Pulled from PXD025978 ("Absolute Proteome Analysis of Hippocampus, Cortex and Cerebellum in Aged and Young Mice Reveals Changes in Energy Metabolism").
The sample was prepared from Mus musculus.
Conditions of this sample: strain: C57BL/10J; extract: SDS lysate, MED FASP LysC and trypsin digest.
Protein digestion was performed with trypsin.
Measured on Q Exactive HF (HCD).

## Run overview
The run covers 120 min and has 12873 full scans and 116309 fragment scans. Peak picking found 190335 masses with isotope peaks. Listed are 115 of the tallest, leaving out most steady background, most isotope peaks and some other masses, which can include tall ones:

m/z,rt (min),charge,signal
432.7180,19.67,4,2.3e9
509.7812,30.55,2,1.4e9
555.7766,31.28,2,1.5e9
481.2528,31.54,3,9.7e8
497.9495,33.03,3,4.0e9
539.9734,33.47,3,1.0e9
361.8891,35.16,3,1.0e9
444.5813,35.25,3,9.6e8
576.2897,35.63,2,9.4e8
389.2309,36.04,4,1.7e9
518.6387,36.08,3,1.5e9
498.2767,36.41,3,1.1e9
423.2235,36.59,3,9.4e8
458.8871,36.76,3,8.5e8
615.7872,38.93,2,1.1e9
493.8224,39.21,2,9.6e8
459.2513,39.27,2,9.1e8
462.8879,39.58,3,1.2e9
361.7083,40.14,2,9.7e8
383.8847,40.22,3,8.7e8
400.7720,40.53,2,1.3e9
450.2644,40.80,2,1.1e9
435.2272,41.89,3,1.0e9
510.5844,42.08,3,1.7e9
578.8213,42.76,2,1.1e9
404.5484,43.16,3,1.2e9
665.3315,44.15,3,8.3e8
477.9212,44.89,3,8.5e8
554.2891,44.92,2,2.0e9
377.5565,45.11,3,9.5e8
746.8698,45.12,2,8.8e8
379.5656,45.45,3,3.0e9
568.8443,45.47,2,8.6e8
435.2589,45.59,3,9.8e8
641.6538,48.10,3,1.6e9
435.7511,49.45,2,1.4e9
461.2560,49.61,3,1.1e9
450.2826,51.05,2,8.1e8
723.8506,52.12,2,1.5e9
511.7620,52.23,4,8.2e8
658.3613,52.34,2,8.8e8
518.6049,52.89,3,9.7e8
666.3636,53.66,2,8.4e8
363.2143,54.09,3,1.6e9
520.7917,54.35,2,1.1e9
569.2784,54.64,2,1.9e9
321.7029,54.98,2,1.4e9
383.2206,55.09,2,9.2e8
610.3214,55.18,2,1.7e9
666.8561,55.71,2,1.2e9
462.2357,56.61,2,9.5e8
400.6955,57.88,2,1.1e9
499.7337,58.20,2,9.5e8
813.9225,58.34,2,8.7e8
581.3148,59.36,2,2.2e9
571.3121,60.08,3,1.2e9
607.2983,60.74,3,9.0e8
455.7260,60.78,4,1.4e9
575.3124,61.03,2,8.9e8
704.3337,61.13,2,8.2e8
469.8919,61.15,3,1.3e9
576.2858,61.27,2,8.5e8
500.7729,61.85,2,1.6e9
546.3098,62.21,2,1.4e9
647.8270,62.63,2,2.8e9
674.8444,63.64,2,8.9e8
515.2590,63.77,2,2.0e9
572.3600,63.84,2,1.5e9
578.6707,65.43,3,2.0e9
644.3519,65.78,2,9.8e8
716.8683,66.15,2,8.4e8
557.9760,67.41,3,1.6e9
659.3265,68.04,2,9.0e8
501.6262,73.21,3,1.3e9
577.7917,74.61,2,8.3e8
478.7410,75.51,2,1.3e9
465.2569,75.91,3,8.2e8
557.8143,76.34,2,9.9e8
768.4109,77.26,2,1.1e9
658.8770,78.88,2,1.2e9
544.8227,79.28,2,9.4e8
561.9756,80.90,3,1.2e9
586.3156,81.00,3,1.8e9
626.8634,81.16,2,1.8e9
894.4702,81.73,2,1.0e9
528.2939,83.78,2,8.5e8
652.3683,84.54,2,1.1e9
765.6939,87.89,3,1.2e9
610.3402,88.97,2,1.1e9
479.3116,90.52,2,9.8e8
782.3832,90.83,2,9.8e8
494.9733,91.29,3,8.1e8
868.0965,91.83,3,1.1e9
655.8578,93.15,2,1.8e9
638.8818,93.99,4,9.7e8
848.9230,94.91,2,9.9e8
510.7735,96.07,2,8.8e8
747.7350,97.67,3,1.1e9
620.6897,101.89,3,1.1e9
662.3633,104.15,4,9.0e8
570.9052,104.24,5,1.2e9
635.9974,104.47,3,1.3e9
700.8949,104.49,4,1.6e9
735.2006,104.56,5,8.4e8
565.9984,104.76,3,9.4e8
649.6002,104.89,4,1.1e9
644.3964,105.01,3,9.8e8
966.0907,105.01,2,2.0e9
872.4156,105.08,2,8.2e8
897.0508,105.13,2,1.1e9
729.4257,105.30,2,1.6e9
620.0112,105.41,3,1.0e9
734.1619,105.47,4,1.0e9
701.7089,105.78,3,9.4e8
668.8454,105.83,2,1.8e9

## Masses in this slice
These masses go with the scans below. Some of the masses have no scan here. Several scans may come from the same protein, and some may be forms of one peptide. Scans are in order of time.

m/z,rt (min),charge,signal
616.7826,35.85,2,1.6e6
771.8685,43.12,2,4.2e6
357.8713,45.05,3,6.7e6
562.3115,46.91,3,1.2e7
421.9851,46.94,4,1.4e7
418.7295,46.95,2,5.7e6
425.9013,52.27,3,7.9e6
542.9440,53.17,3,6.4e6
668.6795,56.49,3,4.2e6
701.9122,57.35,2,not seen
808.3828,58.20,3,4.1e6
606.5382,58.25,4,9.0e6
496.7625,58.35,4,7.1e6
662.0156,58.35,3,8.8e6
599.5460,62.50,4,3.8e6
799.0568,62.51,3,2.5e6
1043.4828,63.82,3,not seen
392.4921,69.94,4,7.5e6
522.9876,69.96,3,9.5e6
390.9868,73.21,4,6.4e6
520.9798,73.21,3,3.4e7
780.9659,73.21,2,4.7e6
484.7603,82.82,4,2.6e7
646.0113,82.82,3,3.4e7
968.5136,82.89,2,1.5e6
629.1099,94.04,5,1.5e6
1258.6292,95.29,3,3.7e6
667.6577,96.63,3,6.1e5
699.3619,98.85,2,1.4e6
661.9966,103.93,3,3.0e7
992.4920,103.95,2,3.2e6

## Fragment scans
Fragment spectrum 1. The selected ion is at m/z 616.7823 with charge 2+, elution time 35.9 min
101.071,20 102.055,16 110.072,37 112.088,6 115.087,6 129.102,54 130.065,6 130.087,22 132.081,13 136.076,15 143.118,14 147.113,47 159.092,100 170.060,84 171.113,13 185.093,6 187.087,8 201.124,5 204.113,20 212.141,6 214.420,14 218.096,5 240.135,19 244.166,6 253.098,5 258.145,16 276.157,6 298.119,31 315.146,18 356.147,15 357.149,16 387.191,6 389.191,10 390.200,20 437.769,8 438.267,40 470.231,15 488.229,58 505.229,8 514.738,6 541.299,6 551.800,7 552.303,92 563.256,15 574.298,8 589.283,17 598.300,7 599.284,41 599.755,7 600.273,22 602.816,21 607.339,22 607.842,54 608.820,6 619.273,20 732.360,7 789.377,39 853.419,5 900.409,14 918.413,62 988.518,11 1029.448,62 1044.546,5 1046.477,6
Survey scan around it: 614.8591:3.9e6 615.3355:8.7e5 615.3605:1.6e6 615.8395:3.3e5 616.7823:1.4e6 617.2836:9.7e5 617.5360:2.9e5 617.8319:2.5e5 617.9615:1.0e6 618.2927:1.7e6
Marked peaks: 147.113 y1, 276.157 y2, 390.200 y3, 505.229 y4, 619.273 y5, 732.360 y6, 789.377 y7, 918.413 y8, 1046.477 y9, 315.146 b2, 129.102 y1-H2O, 130.087 y1-NH3, 258.145 y2-H2O, 900.409 y8-H2O, 1029.448 y9-NH3, 514.738 y9-H2O^2+, 298.119 b2-NH3, 101.071 imm Q, 102.055 imm E, 159.092 imm W
Possible sequences: {"WQEGLNDNEK": "high, 99%"}
Source protein: Transcriptional regulator ATRX (Atrx, Q61687)

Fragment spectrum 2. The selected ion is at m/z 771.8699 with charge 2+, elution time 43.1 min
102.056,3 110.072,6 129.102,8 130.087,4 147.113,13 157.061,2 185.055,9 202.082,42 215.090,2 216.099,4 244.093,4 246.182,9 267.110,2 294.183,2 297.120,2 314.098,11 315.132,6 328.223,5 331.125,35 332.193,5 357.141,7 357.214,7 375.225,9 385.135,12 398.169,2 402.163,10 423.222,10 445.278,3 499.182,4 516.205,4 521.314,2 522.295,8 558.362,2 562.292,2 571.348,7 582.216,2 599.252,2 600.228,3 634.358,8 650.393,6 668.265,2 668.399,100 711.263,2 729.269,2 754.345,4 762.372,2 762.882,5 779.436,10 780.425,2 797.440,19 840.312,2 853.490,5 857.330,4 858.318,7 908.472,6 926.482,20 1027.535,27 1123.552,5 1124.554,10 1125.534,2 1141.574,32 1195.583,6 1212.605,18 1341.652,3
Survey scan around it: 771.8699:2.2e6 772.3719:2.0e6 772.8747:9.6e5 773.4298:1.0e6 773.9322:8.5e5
Marked peaks: 147.113 y1, 246.182 y2, 375.225 y3, 571.348 y5, 668.399 y6, 797.440 y7, 926.482 y8, 1027.535 y9, 1141.574 y10, 1212.605 y11, 1341.652 y12, 202.082 b2, 331.125 b3, 402.163 b4, 516.205 b5, 129.102 y1-H2O, 130.087 y1-NH3, 357.214 y3-H2O, 650.393 y6-H2O, 779.436 y7-H2O, 908.472 y8-H2O, 1124.554 y10-NH3, 1195.583 y11-NH3, 185.055 b2-NH3, 314.098 b3-NH3, 385.135 b4-NH3, 499.182 b5-NH3, 600.228 b6-NH3, 729.269 b7-NH3, 857.330 b8-H2O, 858.318 b8-NH3, 216.099 internal NT, 244.093 internal NE, 294.183 internal PPV, 297.120 internal NEA-H2O, 315.132 internal NEA, 423.222 internal EPPV, 522.295 internal PPVEV, 102.056 imm E
Possible sequences: {"SNEANTEEPPVEVK": "high, 99%"}
Source protein: Triacylglycerol hydrolase DDHD2 (Ddhd2, Q80Y98)

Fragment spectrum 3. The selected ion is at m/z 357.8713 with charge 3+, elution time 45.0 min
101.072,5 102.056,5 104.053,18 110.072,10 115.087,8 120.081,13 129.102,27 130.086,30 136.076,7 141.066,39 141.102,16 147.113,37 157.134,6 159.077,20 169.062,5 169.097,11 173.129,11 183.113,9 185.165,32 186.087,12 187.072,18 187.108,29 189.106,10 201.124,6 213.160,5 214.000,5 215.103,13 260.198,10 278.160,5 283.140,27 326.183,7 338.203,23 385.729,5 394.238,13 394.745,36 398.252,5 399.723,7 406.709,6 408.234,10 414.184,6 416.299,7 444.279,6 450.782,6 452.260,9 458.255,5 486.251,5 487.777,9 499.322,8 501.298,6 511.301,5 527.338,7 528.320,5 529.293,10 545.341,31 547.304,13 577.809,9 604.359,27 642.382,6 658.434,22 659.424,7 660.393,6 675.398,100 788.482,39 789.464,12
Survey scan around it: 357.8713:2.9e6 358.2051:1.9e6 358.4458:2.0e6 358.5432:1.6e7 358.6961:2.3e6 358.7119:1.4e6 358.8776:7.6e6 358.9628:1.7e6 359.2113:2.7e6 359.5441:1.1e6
Marked peaks: 147.113 y1, 260.198 y2, 547.304 y5, 675.398 y6, 338.203 y6^2+, 788.482 y7, 394.745 y7^2+, 452.260 y8^2+, 169.097 b2, 406.709 b8^2+, 129.102 y1-H2O, 130.086 y1-NH3, 529.293 y5-H2O, 141.102 a2, 102.056 imm E
Possible sequences: {"APDLKGETLK": "fairly high, 90%"}
Source protein: Transcriptional regulator ATRX (Atrx, Q61687)

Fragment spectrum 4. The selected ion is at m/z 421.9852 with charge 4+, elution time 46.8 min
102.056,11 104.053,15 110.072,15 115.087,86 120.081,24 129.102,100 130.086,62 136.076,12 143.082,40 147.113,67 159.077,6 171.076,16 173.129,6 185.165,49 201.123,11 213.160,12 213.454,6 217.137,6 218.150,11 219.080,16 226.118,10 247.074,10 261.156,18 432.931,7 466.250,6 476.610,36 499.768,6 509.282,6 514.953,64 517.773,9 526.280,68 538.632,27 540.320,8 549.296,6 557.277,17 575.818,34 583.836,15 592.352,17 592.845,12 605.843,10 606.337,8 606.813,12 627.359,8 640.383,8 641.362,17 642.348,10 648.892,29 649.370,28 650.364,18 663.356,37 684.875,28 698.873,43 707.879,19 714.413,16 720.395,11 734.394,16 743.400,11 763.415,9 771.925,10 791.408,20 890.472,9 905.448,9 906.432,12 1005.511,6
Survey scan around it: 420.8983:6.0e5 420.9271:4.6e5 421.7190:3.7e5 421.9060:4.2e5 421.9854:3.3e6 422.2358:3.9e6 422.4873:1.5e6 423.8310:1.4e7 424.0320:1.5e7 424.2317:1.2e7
Marked peaks: 147.113 y1, 218.150 y2, 592.352 y11^2+, 648.892 y12^2+, 432.931 y12^3+, 714.413 y13^2+, 476.610 y13^3+, 771.925 y14^2+, 514.953 y14^3+, 538.632 y15^3+, 143.082 b2, 734.394 b14^2+, 129.102 y1-H2O, 130.086 y1-NH3, 201.123 y2-NH3, 540.320 y10-NH3^2+, 583.836 y11-NH3^2+, 640.383 y12-NH3^2+, 763.415 y14-NH3^2+, 115.087 a2, 185.165 internal VL-CO, 213.160 internal VL, 219.080 internal DM-CO, 247.074 internal DM, 102.056 imm E, 104.053 imm M
Possible sequences: {"AADMLSGPRRAEVLAK": "fairly high, 90%"}
Source protein: Delta-1-pyrroline-5-carboxylate dehydrogenase, mitochondrial (Aldh4a1, Q8CHT0)

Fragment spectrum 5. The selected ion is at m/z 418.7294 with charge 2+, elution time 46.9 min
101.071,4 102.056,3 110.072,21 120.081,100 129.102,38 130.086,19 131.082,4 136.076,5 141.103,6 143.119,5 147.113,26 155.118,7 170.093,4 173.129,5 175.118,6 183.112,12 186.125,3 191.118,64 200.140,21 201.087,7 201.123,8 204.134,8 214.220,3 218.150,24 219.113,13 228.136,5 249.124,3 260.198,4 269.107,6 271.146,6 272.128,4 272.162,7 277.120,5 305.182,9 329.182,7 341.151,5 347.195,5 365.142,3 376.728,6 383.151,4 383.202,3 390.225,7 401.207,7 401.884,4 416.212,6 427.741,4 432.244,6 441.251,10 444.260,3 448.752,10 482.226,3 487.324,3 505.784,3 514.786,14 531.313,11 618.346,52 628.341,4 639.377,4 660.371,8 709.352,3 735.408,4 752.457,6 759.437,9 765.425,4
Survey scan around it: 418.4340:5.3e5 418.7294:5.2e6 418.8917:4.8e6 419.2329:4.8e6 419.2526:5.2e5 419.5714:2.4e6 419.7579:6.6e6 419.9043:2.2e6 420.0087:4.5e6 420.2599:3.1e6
Marked peaks: 147.113 y1, 218.150 y2, 347.195 y3, 531.313 y5, 618.346 y6, 219.113 b2, 129.102 y1-H2O, 130.086 y1-NH3, 200.140 y2-H2O, 201.123 y2-NH3, 329.182 y3-H2O, 401.207 y4-NH3, 191.118 a2, 201.087 internal AE, 272.162 internal SLA, 102.056 imm E, 120.081 imm F
Possible sequences: {"AFSLAEAK": "high, 99%"}
Source protein: V-type proton ATPase subunit D (Atp6v1d, P57746)

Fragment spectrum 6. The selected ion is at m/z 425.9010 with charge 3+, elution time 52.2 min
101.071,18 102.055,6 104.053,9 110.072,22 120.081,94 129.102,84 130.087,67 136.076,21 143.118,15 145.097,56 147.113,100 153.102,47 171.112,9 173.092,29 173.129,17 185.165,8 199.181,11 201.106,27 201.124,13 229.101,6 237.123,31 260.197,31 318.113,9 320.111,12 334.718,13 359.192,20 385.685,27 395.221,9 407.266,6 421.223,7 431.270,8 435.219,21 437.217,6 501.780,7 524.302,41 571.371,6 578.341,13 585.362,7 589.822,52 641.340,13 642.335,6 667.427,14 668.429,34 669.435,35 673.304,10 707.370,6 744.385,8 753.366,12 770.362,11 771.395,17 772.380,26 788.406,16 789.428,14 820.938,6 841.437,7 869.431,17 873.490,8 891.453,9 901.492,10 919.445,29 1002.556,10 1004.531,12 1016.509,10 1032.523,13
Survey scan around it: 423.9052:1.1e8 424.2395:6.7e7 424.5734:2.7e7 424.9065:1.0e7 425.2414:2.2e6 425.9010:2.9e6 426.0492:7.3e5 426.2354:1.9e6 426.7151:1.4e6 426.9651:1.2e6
Marked peaks: 147.113 y1, 260.197 y2, 407.266 y3, 431.270 y7^2+, 524.302 y9^2+, 589.822 y10^2+, 229.101 b2, 770.362 b7, 385.685 b7^2+, 869.431 b8, 435.219 b8^2+, 1016.509 b9, 129.102 y1-H2O, 130.087 y1-NH3, 201.106 a2, 841.437 a8, 318.113 internal MAD, 101.071 imm Q, 104.053 imm M, 120.081 imm F
Possible sequences: {"PMADRAQVFLK": "high, 99%"}
Source protein: Delta-1-pyrroline-5-carboxylate dehydrogenase, mitochondrial (Aldh4a1, Q8CHT0)

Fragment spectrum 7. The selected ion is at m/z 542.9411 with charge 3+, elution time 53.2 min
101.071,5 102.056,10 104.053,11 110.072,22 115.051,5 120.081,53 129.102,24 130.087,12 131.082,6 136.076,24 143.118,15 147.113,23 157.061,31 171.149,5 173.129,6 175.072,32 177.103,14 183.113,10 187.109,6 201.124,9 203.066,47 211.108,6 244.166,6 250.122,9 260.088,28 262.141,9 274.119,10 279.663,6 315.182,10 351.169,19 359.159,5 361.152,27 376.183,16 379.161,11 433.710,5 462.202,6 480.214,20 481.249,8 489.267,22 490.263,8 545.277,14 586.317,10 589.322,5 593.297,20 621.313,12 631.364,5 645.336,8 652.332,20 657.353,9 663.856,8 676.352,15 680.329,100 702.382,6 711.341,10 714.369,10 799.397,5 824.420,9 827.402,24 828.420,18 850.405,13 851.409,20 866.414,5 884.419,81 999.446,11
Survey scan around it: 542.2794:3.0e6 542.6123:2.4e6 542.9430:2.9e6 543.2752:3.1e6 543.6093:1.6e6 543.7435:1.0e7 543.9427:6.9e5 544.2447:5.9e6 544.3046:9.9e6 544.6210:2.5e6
Marked peaks: 147.113 y1, 262.141 y2, 376.183 y3, 489.267 y4, 652.332 y5, 799.397 y6, 201.124 b3^2+, 586.317 b5, 657.353 b6, 714.369 b7, 828.420 b8, 129.102 y1-H2O, 130.087 y1-NH3, 359.159 y3-NH3, 104.053 imm M, 120.081 imm F, 136.076 imm Y
Possible sequences: {"MLRNAAGNFYINDK": "high, 99%"}
Source protein: Delta-1-pyrroline-5-carboxylate dehydrogenase, mitochondrial (Aldh4a1, Q8CHT0)
Looks chimeric with: SDGFSIETCK (2+), giving 203.066 b2, 250.122 y2, 260.088 b3, 351.169 y3, 480.214 y4, 593.297 y5, 680.329 y6, 827.402 y7, 884.419 y8, 999.446 y9

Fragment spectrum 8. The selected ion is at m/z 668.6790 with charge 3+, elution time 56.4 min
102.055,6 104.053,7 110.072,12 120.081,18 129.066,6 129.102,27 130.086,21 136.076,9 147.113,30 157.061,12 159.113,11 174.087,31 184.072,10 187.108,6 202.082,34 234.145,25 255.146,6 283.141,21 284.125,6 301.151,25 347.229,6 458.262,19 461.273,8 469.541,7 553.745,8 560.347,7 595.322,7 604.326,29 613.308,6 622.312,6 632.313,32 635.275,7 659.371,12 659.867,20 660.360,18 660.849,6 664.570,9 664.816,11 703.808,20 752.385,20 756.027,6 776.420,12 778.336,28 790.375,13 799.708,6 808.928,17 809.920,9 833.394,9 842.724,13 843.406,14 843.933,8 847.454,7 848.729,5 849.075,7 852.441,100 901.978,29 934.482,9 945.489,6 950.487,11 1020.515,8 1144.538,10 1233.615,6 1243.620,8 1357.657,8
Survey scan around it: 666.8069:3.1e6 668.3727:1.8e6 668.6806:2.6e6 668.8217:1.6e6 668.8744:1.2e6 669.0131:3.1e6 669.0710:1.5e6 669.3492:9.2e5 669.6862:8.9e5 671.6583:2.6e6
Marked peaks: 147.113 y1, 234.145 y2, 347.229 y3, 461.273 y4, 560.347 y5, 776.420 y7, 847.454 y8, 934.482 y9, 1233.615 y12, 752.385 y14^2+, 808.928 y15^2+, 852.441 y16^2+, 901.978 y17^2+, 945.489 y18^2+, 202.082 b2, 301.151 b3, 129.102 y1-H2O, 130.086 y1-NH3, 843.933 y16-NH3^2+, 184.072 b2-H2O, 283.141 b3-H2O, 284.125 b3-NH3, 174.087 a2, 159.113 internal SV-CO, 187.108 internal SV, 102.055 imm E, 104.053 imm M
Possible sequences: {"NSVSINRPAMSASEVNISK": "high, 99%"}
Source protein: Triacylglycerol hydrolase DDHD2 (Ddhd2, Q80Y98)

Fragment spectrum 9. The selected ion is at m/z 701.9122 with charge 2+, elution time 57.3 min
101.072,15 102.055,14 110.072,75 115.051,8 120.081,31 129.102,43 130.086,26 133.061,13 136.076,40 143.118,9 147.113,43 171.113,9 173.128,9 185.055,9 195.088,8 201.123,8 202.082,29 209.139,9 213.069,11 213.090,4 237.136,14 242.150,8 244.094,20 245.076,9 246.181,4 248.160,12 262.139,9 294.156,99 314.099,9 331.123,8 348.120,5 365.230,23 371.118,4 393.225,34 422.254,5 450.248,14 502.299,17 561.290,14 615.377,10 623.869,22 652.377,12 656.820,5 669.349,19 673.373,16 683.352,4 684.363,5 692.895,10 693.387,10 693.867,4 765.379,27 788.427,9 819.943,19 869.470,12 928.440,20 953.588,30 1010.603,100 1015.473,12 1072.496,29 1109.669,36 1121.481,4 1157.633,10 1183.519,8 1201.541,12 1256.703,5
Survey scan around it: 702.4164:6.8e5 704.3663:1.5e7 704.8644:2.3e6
Marked peaks: 147.113 y1, 246.181 y2, 502.299 y5, 615.377 y6, 953.588 y9, 1010.603 y10, 1109.669 y11, 623.869 y12^2+, 652.377 y13^2+, 294.156 b3, 393.225 b4, 450.248 b5, 1157.633 b12, 1256.703 b13, 130.086 y1-NH3, 129.102 a2, 365.230 a4, 422.254 a5, 143.118 internal IG-CO, 171.113 internal IG, 195.088 internal GH, 209.139 internal HV-CO, 237.136 internal HV, 242.150 internal LQ, 101.072 imm Q, 110.072 imm H
Possible sequences: {"VGHVGPLQIGQAVK": "high, 99%"}
Source protein: E3 ubiquitin-protein ligase TRIM32 (Trim32, Q8CH72)

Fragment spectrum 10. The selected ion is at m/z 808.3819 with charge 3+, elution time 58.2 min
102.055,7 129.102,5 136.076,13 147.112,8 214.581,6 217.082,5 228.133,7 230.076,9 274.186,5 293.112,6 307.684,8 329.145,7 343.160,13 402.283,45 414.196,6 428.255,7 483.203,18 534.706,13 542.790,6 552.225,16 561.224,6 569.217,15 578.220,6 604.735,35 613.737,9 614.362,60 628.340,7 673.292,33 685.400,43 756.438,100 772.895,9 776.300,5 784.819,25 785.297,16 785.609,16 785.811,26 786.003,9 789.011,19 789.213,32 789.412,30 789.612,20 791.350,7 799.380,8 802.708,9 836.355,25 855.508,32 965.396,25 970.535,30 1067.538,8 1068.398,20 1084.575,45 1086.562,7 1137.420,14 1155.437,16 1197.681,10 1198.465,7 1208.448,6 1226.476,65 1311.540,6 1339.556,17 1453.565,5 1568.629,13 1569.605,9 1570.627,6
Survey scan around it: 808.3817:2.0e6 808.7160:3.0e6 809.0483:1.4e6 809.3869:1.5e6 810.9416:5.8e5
Marked peaks: 147.112 y1, 402.283 y3, 614.362 y5, 307.684 y5^2+, 685.400 y6, 756.438 y7, 855.508 y8, 428.255 y8^2+, 970.535 y9, 1084.575 y10, 542.790 y10^2+, 673.292 b6, 836.355 b7, 965.396 b8, 483.203 b8^2+, 1068.398 b9, 534.706 b9^2+, 1155.437 b10, 578.220 b10^2+, 1226.476 b11, 613.737 b11^2+, 1339.556 b12, 1568.629 b14, 784.819 b14^2+, 129.102 y1-H2O, 1067.538 y10-NH3, 1137.420 b10-H2O, 569.217 b10-H2O^2+, 604.735 b11-H2O^2+, 776.300 b14-NH3^2+, 802.708 parent-NH3^3+, 228.133 internal LN, 230.076 internal ND, 293.112 internal EY, 329.145 internal NDV, 343.160 internal LND, 414.196 internal ALND, 102.055 imm E, 136.076 imm Y
Possible sequences: {"RDQSGEYECSALNDVAAPDVRK": "high, 99%"}
Source protein: Opioid binding protein/cell adhesion molecule-like (Opcml, G5E8G3)

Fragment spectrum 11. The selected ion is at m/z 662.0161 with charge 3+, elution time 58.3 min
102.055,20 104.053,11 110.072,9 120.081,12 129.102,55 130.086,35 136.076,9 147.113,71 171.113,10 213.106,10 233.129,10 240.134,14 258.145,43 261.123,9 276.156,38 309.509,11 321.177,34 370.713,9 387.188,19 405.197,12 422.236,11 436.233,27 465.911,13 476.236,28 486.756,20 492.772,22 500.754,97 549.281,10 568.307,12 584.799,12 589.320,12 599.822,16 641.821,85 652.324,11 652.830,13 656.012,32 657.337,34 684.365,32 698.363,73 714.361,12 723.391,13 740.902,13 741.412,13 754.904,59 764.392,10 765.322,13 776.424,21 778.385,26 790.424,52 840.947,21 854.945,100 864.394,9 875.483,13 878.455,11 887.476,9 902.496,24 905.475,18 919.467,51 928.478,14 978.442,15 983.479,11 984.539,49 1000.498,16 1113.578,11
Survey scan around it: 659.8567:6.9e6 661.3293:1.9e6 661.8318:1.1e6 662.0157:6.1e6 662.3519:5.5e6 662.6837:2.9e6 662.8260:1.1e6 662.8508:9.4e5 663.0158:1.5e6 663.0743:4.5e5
Marked peaks: 147.113 y1, 276.156 y2, 405.197 y3, 476.236 y4, 589.320 y5, 984.539 y9, 492.772 y9^2+, 1113.578 y10, 321.177 b6^2+, 370.713 b7^2+, 436.233 b8^2+, 1000.498 b9, 500.754 b9^2+, 549.281 b10^2+, 584.799 b11^2+, 641.821 b12^2+, 698.363 b13^2+, 754.904 b14^2+, 790.424 b15^2+, 854.945 b16^2+, 919.467 b17^2+, 129.102 y1-H2O, 130.086 y1-NH3, 258.145 y2-H2O, 387.188 y3-H2O, 723.391 b7-NH3, 983.479 b9-NH3, 656.012 parent-H2O^3+, 102.055 imm E, 104.053 imm M
Possible sequences: {"RRAAGEVMEPANLLAEEK": "high, 99%"}
Source protein: V-type proton ATPase subunit D (Atp6v1d, P57746)

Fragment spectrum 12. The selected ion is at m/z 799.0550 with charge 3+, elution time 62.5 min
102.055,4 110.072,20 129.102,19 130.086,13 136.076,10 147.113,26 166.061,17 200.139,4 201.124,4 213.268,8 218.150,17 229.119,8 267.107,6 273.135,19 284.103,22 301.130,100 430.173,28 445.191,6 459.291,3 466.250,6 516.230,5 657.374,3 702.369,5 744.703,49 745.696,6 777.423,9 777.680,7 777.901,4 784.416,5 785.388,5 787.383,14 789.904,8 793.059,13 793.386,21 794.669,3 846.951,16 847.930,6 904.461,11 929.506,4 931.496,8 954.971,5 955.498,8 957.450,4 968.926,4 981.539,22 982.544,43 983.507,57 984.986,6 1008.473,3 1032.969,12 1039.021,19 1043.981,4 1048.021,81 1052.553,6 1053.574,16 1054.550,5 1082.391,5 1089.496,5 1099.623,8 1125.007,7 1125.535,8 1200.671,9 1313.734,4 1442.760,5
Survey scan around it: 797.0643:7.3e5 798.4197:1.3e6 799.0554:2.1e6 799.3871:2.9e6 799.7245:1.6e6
Marked peaks: 147.113 y1, 218.150 y2, 459.291 y4, 702.369 y7, 929.506 y9, 1099.623 y11, 1200.671 y12, 1313.734 y13, 657.374 y13^2+, 846.951 y16^2+, 904.461 y17^2+, 954.971 y18^2+, 983.507 y19^2+, 1048.021 y20^2+, 744.703 y21^3+, 301.130 b2, 430.173 b3, 1082.391 b9, 968.926 b18^2+, 1032.969 b19^2+, 1089.496 b20^2+, 1125.007 b21^2+, 129.102 y1-H2O, 130.086 y1-NH3, 200.139 y2-H2O, 201.124 y2-NH3, 1039.021 y20-H2O^2+, 273.135 a2, 793.059 parent-H2O^3+, 793.386 parent-NH3^3+, 267.107 internal HE, 102.055 imm E, 110.072 imm H, 136.076 imm Y
Possible sequences: {"YHEGTDSYELTGLARGGEQLAK": "high, 99%"}
Source protein: V-type proton ATPase subunit D (Atp6v1d, P57746)

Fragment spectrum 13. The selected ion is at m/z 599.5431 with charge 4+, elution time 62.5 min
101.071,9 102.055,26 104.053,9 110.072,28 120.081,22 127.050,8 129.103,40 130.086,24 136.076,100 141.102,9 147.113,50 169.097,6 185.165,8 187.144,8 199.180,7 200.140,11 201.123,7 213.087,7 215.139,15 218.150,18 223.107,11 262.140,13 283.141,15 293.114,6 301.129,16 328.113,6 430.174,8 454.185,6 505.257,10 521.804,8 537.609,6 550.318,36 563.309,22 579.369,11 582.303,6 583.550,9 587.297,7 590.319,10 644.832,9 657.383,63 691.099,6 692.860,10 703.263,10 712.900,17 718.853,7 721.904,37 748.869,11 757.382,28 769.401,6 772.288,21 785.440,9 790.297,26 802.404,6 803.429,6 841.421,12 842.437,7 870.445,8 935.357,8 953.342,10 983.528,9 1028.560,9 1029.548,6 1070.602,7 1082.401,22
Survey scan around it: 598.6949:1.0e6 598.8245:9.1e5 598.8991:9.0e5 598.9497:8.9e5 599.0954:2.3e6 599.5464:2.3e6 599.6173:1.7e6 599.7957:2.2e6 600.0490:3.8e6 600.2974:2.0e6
Same neutral mass as scan 12, in a different charge state and at about the same time. The peaks in common include scan 12's b2, b3, b9, y1, y2 and y13^2+.
Marked peaks: 147.113 y1, 218.150 y2, 521.804 y10^2+, 550.318 y11^2+, 657.383 y13^2+, 721.904 y14^2+, 803.429 y15^2+, 301.129 b2, 430.174 b3, 703.263 b6, 790.297 b7, 1082.401 b9, 129.103 y1-H2O, 130.086 y1-NH3, 200.140 y2-H2O, 201.123 y2-NH3, 712.900 y14-H2O^2+, 772.288 b7-H2O, 935.357 b8-H2O, 187.144 internal LT-CO, 215.139 internal LT, 293.114 internal YE, 101.071 imm Q, 102.055 imm E, 110.072 imm H, 136.076 imm Y
Possible sequences: {"YHEGTDSYELTGLARGGEQLAK": "fairly high, 90%"}
Source protein: V-type proton ATPase subunit D (Atp6v1d, P57746)

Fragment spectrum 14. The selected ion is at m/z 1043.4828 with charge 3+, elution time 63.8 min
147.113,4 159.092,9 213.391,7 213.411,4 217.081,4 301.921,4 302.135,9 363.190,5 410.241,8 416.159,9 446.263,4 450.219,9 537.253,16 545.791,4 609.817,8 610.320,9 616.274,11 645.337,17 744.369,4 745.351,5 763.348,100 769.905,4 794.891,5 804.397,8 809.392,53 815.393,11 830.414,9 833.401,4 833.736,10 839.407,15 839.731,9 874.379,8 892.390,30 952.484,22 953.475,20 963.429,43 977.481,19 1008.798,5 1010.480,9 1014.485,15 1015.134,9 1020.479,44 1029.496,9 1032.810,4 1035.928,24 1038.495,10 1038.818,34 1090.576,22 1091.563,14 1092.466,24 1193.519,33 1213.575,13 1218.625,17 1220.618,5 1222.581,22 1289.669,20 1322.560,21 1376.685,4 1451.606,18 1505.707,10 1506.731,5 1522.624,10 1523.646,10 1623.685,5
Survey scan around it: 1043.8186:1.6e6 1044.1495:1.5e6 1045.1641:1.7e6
Marked peaks: 147.113 y1, 363.190 y3, 450.219 y4, 537.253 y5, 763.348 y7, 892.390 y8, 963.429 y9, 1092.466 y10, 1193.519 y11, 1322.560 y12, 1451.606 y13, 1522.624 y14, 1623.685 y15, 809.392 b7, 977.481 b9, 1090.576 b10, 545.791 b10^2+, 1218.625 b11, 609.817 b11^2+, 1289.669 b12, 645.337 b12^2+, 1376.685 b13, 839.407 b16^2+, 874.379 y8-H2O, 744.369 b14-H2O^2+, 794.891 b15-H2O^2+, 830.414 b16-H2O^2+, 1010.480 b19-NH3^2+, 217.081 internal SE, 302.135 internal ETA, 410.241 internal PALQ, 610.320 b11^2+ M+1
Possible sequences: {"SFTRGPYPALQASETAEETEAEPESSSEK": "high, 99%"}
Source protein: Triacylglycerol hydrolase DDHD2 (Ddhd2, Q80Y98)

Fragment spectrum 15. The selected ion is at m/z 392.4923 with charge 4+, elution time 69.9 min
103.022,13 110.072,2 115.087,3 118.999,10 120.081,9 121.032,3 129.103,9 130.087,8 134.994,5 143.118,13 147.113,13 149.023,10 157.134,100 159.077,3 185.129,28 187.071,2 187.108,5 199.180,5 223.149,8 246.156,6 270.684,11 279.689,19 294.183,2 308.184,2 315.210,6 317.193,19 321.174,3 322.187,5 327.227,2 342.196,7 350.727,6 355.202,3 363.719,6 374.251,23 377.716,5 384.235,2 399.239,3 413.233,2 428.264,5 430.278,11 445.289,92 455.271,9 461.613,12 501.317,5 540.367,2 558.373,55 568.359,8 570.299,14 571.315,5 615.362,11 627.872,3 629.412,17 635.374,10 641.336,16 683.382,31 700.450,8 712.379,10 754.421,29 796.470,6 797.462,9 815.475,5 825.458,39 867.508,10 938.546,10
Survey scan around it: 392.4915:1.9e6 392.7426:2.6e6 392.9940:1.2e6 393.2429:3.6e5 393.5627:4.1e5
Marked peaks: 147.113 y1, 374.251 y3, 445.289 y4, 223.149 y4^2+, 558.373 y5, 279.689 y5^2+, 629.412 y6, 315.210 y6^2+, 700.450 y7, 350.727 y7^2+, 815.475 y8, 635.374 y12^2+, 461.613 y13^3+, 185.129 b2, 568.359 b5, 867.508 b8, 938.546 b9, 129.103 y1-H2O, 130.087 y1-NH3, 428.264 y4-NH3, 797.462 y8-H2O, 399.239 y8-H2O^2+, 157.134 a2, 540.367 a5, 159.077 internal DA-CO, 187.071 internal DA, 384.235 internal LNR, 455.271 internal LNRA
Possible sequences: {"ALLNRAIDAALAARK": "high, 99%"}
Source protein: Delta-1-pyrroline-5-carboxylate dehydrogenase, mitochondrial (Aldh4a1, Q8CHT0)

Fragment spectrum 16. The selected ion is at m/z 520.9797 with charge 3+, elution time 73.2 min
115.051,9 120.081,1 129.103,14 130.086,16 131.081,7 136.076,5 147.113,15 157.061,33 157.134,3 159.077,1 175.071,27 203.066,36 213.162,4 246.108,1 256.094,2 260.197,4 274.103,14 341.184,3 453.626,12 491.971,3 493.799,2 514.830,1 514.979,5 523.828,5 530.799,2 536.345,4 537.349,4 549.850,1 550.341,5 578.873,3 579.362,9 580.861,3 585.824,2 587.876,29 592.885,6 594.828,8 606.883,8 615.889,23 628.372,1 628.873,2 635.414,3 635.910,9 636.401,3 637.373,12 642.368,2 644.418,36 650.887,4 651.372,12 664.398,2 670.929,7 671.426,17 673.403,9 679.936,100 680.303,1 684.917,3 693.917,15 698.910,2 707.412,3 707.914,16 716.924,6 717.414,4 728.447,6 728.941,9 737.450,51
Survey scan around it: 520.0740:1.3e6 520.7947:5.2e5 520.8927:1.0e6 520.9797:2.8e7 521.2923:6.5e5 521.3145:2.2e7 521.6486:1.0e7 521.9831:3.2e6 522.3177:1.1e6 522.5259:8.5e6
Marked peaks: 147.113 y1, 260.197 y2, 537.349 y8^2+, 587.876 y9^2+, 644.418 y10^2+, 679.936 y11^2+, 453.626 y11^3+, 737.450 y12^2+, 491.971 y12^3+, 203.066 b2, 274.103 b3, 530.799 b9^2+, 594.828 b10^2+, 651.372 b11^2+, 707.914 b12^2+, 129.103 y1-H2O, 130.086 y1-NH3, 578.873 y9-H2O^2+, 579.362 y9-NH3^2+, 635.414 y10-H2O^2+, 635.910 y10-NH3^2+, 670.929 y11-H2O^2+, 671.426 y11-NH3^2+, 728.447 y12-H2O^2+, 728.941 y12-NH3^2+, 256.094 b3-H2O, 585.824 b10-H2O^2+, 642.368 b11-H2O^2+, 698.910 b12-H2O^2+, 175.071 a2, 246.108 a3, 514.979 parent-H2O^3+, 120.081 imm F
Possible sequences: {"SDALTLRFRQILK": "high, 99%"}
Source protein: V-type proton ATPase subunit D (Atp6v1d, P57746)

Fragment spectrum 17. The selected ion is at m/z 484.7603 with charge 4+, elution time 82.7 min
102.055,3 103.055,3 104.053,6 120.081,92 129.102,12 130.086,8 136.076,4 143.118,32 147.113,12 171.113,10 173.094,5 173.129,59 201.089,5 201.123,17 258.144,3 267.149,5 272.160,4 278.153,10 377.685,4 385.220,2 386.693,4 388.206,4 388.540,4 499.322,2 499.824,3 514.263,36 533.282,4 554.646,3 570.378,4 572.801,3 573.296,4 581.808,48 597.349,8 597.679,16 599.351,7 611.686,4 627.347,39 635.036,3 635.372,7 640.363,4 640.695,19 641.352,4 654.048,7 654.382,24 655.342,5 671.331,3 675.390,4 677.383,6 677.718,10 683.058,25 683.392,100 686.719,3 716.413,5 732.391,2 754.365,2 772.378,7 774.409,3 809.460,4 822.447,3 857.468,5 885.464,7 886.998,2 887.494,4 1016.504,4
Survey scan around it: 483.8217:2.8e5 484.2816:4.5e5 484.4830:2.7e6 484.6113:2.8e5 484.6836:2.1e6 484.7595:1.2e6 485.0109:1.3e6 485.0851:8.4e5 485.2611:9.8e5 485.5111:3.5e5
Marked peaks: 147.113 y1, 278.153 y2, 533.282 y9^2+, 581.808 y10^2+, 388.206 y10^3+, 655.342 y11^2+, 385.220 b3, 514.263 b4, 627.347 b5, 774.409 b6, 129.102 y1-H2O, 130.086 y1-NH3, 572.801 y10-H2O^2+, 573.296 y10-NH3^2+, 599.351 a5, 671.331 internal PSRMAQ, 102.055 imm E, 104.053 imm M, 120.081 imm F, 388.540 y10^3+ M+1
Possible sequences: {"DRIEIFPSRMAQTIMK": "fairly high, 90%"}
Source protein: V-type proton ATPase subunit D (Atp6v1d, P57746)

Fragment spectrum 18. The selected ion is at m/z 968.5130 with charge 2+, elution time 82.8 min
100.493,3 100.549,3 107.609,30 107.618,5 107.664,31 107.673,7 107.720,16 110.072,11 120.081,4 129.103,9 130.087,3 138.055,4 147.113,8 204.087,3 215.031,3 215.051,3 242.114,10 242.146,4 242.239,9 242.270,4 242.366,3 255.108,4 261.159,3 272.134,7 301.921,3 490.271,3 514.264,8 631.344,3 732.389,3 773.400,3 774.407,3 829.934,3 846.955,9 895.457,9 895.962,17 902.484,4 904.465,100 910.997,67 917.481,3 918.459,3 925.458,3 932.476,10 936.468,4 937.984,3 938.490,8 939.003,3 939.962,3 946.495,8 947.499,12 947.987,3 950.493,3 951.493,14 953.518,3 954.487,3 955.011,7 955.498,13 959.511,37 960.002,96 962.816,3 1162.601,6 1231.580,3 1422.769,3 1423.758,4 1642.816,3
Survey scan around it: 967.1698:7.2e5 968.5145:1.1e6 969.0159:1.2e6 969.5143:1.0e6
Same neutral mass as scan 17, at another charge and at about the same time. The peaks in common include that scan's b4, b6 and y1.
Marked peaks: 147.113 y1, 1162.601 y10, 1422.769 y12, 910.997 y15^2+, 272.134 b2, 514.264 b4, 774.407 b6, 773.400 b13^2+, 829.934 b14^2+, 895.457 b15^2+, 129.103 y1-H2O, 130.087 y1-NH3, 902.484 y15-NH3^2+, 255.108 b2-NH3, 959.511 parent-H2O^2+, 960.002 parent-NH3^2+, 120.081 imm F, 895.962 b15^2+ M+1
Possible sequences: {"DRIEIFPSRMAQTIMK": "fairly high, 90%"}
Source protein: V-type proton ATPase subunit D (Atp6v1d, P57746)

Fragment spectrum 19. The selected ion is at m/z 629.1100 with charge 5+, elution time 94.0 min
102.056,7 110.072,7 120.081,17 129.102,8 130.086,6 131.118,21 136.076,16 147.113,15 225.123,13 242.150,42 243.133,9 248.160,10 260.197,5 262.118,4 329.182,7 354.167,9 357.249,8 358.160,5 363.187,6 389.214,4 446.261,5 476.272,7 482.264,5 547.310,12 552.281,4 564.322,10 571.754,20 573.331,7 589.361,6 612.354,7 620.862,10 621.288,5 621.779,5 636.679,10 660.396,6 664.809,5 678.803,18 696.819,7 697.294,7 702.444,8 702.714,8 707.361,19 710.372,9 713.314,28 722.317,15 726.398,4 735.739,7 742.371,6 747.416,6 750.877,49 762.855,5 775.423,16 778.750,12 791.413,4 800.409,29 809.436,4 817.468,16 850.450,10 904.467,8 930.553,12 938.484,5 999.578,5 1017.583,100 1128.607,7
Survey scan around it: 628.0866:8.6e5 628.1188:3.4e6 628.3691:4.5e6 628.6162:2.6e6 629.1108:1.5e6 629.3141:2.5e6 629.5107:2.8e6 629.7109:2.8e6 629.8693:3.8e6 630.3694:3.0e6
Marked peaks: 147.113 y1, 389.214 y4, 552.281 y5, 707.361 y13^2+, 750.877 y14^2+, 800.409 y15^2+, 262.118 b2, 571.754 b10^2+, 621.288 b11^2+, 678.803 b12^2+, 722.317 b13^2+, 129.102 y1-H2O, 130.086 y1-NH3, 713.314 b13-H2O^2+, 102.056 imm E, 110.072 imm H, 120.081 imm F, 136.076 imm Y
Possible sequences: {"NFHFVHSSADVDSVVSGTLRSAFEYGGQK": "fairly high, 90%"}
Source protein: Delta-1-pyrroline-5-carboxylate dehydrogenase, mitochondrial (Aldh4a1, Q8CHT0)
Looks chimeric with: LQSLDLLLDTK (2+), giving 242.150 b2, 248.160 y2, 329.182 b3, 363.187 y3, 476.272 y4, 702.444 y6, 817.468 y7, 930.553 y8, 1017.583 y9

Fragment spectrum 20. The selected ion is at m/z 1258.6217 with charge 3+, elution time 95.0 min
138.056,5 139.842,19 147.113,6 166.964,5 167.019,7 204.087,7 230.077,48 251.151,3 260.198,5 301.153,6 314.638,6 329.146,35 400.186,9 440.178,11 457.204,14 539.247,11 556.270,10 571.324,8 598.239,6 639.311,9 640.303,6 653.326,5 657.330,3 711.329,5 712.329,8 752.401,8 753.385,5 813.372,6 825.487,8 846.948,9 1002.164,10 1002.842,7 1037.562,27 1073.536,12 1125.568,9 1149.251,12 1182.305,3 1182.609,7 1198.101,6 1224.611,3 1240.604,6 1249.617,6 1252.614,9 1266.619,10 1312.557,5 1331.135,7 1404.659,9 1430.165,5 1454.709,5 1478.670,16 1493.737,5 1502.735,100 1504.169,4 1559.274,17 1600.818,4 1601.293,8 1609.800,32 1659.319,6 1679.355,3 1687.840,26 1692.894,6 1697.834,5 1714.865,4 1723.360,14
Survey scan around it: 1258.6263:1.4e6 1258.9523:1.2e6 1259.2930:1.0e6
Marked peaks: 147.113 y1, 1692.894 y16, 846.948 y16^2+, 1198.101 y22^2+, 1266.619 y23^2+, 1331.135 y24^2+, 1404.659 y25^2+, 1502.735 y27^2+, 1559.274 y28^2+, 1609.800 y29^2+, 1659.319 y30^2+, 1687.840 y31^2+, 1723.360 y32^2+, 230.077 b2, 329.146 b3, 400.186 b4, 457.204 b5, 556.270 b6, 657.330 b7, 1493.737 y27-H2O^2+, 1600.818 y29-H2O^2+, 1601.293 y29-NH3^2+, 1679.355 y31-NH3^2+, 1714.865 y32-NH3^2+, 440.178 b5-NH3, 539.247 b6-NH3, 639.311 b7-H2O, 640.303 b7-NH3, 752.401 b8-H2O, 753.385 b8-NH3, 1224.611 b12-H2O, 301.153 a3, 1252.614 parent-H2O^3+
Possible sequences: {"DNVAGVTLPVFEHYHEGTDSYELTGLARGGEQLAK": "fairly high, 90%"}
Source protein: V-type proton ATPase subunit D (Atp6v1d, P57746)

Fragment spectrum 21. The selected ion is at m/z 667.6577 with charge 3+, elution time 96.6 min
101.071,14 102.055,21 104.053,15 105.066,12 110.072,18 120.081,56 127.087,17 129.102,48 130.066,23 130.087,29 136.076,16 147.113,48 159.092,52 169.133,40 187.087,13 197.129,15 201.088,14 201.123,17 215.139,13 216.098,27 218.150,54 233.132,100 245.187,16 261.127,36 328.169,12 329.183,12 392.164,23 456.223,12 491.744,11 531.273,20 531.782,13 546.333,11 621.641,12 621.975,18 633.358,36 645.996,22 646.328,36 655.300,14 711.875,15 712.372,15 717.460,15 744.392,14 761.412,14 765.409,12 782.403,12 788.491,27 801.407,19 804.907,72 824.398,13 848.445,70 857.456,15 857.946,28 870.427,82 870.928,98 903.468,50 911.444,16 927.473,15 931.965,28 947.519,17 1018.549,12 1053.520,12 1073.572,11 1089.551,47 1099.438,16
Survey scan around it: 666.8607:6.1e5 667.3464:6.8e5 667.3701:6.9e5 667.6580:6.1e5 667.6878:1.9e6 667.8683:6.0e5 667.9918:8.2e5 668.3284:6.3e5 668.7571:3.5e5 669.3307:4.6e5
Marked peaks: 147.113 y1, 218.150 y2, 765.409 y7, 711.875 y13^2+, 804.907 y15^2+, 870.427 y16^2+, 261.127 b2, 392.164 b3, 129.102 y1-H2O, 130.087 y1-NH3, 201.123 y2-NH3, 329.183 y3-H2O, 197.129 b2-CH4SO, 328.169 b3-CH4SO, 233.132 a2, 645.996 parent-CH4SO^3+, 102.055 imm E, 104.053 imm M, 120.081 imm F, 646.328 parent-CH4SO^3+ M+1, 712.372 y13^2+ M+1, 870.928 y16^2+ M+1
Possible sequences: {"M[Oxidation]LMGEVMREAAFSLAEAK as its M+1 isotope": "medium, 75%"}
Source protein: V-type proton ATPase subunit D (Atp6v1d, P57746), if the peptide is right

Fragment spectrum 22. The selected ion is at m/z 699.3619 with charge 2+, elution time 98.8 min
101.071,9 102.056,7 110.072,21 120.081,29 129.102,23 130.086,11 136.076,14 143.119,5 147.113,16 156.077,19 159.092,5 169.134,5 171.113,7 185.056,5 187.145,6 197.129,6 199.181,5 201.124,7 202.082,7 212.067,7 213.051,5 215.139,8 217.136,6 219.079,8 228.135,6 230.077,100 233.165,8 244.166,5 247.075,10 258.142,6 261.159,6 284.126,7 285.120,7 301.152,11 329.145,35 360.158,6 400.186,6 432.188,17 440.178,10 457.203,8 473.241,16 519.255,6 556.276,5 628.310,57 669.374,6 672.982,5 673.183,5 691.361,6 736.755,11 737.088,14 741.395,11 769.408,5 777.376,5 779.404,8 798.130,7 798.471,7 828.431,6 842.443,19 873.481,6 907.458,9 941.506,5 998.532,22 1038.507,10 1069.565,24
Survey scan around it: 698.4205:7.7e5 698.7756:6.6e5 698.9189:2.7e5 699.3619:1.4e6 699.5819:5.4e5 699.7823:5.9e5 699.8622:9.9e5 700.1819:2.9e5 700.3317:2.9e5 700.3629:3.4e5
Compared with scan 20, the neutral mass is about 2376.13 Da lighter. The peaks in common include scan 20's b2, b3, b4, b5 and b6.
Marked peaks: 156.077 y1, 285.120 y2, 432.188 y3, 628.310 y5, 741.395 y6, 842.443 y7, 941.506 y8, 998.532 y9, 1069.565 y10, 230.077 b2, 329.145 b3, 400.186 b4, 457.203 b5, 556.276 b6, 212.067 b2-H2O, 213.051 b2-NH3, 440.178 b5-NH3, 202.082 a2, 301.152 a3, 143.119 internal VA-CO, 169.134 internal PV-CO, 171.113 internal VA, 187.145 internal TL-CO, 197.129 internal PV, 201.124 internal VT, 215.139 internal TL, 228.135 internal VAG, 473.241 internal PVFE, 102.056 imm E, 110.072 imm H, 120.081 imm F
Possible sequences: {"DNVAGVTLPVFEH": "high, 99%"}
Source protein: V-type proton ATPase subunit D (Atp6v1d, P57746)

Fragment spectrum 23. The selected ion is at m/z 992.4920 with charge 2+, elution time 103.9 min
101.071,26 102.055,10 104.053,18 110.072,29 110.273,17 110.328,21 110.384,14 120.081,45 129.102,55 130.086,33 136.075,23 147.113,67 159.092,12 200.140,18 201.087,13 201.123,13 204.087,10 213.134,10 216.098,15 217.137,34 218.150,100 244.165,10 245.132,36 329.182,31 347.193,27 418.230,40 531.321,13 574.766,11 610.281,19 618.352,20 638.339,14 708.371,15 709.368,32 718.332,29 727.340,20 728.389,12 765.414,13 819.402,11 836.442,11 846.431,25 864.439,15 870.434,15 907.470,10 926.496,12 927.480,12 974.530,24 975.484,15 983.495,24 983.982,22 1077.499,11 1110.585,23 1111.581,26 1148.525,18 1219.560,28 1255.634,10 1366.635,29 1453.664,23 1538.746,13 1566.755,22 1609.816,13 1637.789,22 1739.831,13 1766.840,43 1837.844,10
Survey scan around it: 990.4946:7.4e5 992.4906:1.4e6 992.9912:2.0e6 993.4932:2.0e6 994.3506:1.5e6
Relative to scan 5, this peptide measures about 1147.53 Da heavier. Recurring here: scan 5's y1, y2, y3, y5 and y6. Moved by the same mass: scan 5's b2 to 1366.635 (b12 here).
Marked peaks: 147.113 y1, 218.150 y2, 347.193 y3, 418.230 y4, 531.321 y5, 618.352 y6, 765.414 y7, 836.442 y8, 1739.831 y16, 870.434 y16^2+, 245.132 b2, 1077.499 b9, 1148.525 b10, 574.766 b10^2+, 1219.560 b11, 610.281 b11^2+, 1366.635 b12, 1453.664 b13, 727.340 b13^2+, 1566.755 b14, 1637.789 b15, 819.402 b15^2+, 1766.840 b16, 1837.844 b17, 129.102 y1-H2O, 130.086 y1-NH3, 200.140 y2-H2O, 201.123 y2-NH3, 329.182 y3-H2O, 718.332 b13-H2O^2+, 217.137 a2, 1538.746 a14, 983.495 parent-H2O^2+, 983.982 parent-NH3^2+, 201.087 internal EA, 102.055 imm E, 104.053 imm M, 120.081 imm F
Possible sequences: {"MLMGEVMREAAFSLAEAK": "high, 99%"}
Source protein: V-type proton ATPase subunit D (Atp6v1d, P57746)

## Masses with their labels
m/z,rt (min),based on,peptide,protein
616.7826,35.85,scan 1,WQEGLNDNEK,Atrx
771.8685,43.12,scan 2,SNEANTEEPPVEVK,Ddhd2
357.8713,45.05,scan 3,APDLKGETLK,Atrx
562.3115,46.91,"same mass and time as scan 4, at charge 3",AADMLSGPRRAEVLAK,Aldh4a1
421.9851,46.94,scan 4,AADMLSGPRRAEVLAK,Aldh4a1
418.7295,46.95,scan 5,AFSLAEAK,Atp6v1d
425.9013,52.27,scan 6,PMADRAQVFLK,Aldh4a1
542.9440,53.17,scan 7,MLRNAAGNFYINDK,Aldh4a1
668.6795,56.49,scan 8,NSVSINRPAMSASEVNISK,Ddhd2
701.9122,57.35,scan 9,VGHVGPLQIGQAVK,Trim32
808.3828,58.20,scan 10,RDQSGEYECSALNDVAAPDVRK,Opcml
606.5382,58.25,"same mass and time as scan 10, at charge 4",RDQSGEYECSALNDVAAPDVRK,Opcml
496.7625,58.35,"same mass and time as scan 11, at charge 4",RRAAGEVMEPANLLAEEK,Atp6v1d
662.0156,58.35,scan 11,RRAAGEVMEPANLLAEEK,Atp6v1d
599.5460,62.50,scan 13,YHEGTDSYELTGLARGGEQLAK,Atp6v1d
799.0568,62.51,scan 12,YHEGTDSYELTGLARGGEQLAK,Atp6v1d
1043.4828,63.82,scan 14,SFTRGPYPALQASETAEETEAEPESSSEK,Ddhd2
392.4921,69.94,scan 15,ALLNRAIDAALAARK,Aldh4a1
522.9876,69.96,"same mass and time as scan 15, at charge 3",ALLNRAIDAALAARK,Aldh4a1
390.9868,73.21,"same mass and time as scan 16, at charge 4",SDALTLRFRQILK,Atp6v1d
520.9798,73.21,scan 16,SDALTLRFRQILK,Atp6v1d
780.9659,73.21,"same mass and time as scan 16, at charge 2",SDALTLRFRQILK,Atp6v1d
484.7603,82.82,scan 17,DRIEIFPSRMAQTIMK,Atp6v1d
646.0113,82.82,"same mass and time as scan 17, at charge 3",DRIEIFPSRMAQTIMK,Atp6v1d
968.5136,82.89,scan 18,DRIEIFPSRMAQTIMK,Atp6v1d
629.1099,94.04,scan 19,NFHFVHSSADVDSVVSGTLRSAFEYGGQK,Aldh4a1
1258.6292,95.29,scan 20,DNVAGVTLPVFEHYHEGTDSYELTGLARGGEQLAK,Atp6v1d
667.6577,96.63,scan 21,M[Oxidation]LMGEVMREAAFSLAEAK as its M+1 isotope (uncertain),"Atp6v1d, if the peptide is right"
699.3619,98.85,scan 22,DNVAGVTLPVFEH,Atp6v1d
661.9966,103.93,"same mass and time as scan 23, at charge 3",MLMGEVMREAAFSLAEAK,Atp6v1d
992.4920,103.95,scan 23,MLMGEVMREAAFSLAEAK,Atp6v1d

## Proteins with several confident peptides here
- Scans 1 and 3: 2 peptides of Transcriptional regulator ATRX (Atrx, Q61687). These scans cover residues 975-984 and 1626-1635 of its 2476 residues.
- Scans 2, 8 and 14: 3 peptides of Triacylglycerol hydrolase DDHD2 (Ddhd2, Q80Y98). These scans cover residues 446-464 and 589-631 of its 699 residues.
- Scans 4, 6, 7, 15 and 19: 5 peptides of Delta-1-pyrroline-5-carboxylate dehydrogenase, mitochondrial (Aldh4a1, Q8CHT0). These scans cover residues 99-113, 119-145, 318-346 and 495-508 of its 562 residues.
- Scans 5, 11, 12, 13, 16, 17, 18, 20, 22 and 23: 8 peptides of V-type proton ATPase subunit D (Atp6v1d, P57746). These scans cover residues 5-20, 37-49, 56-73, 99-133 and 223-240 of its 247 residues. Scan 21 may belong here too.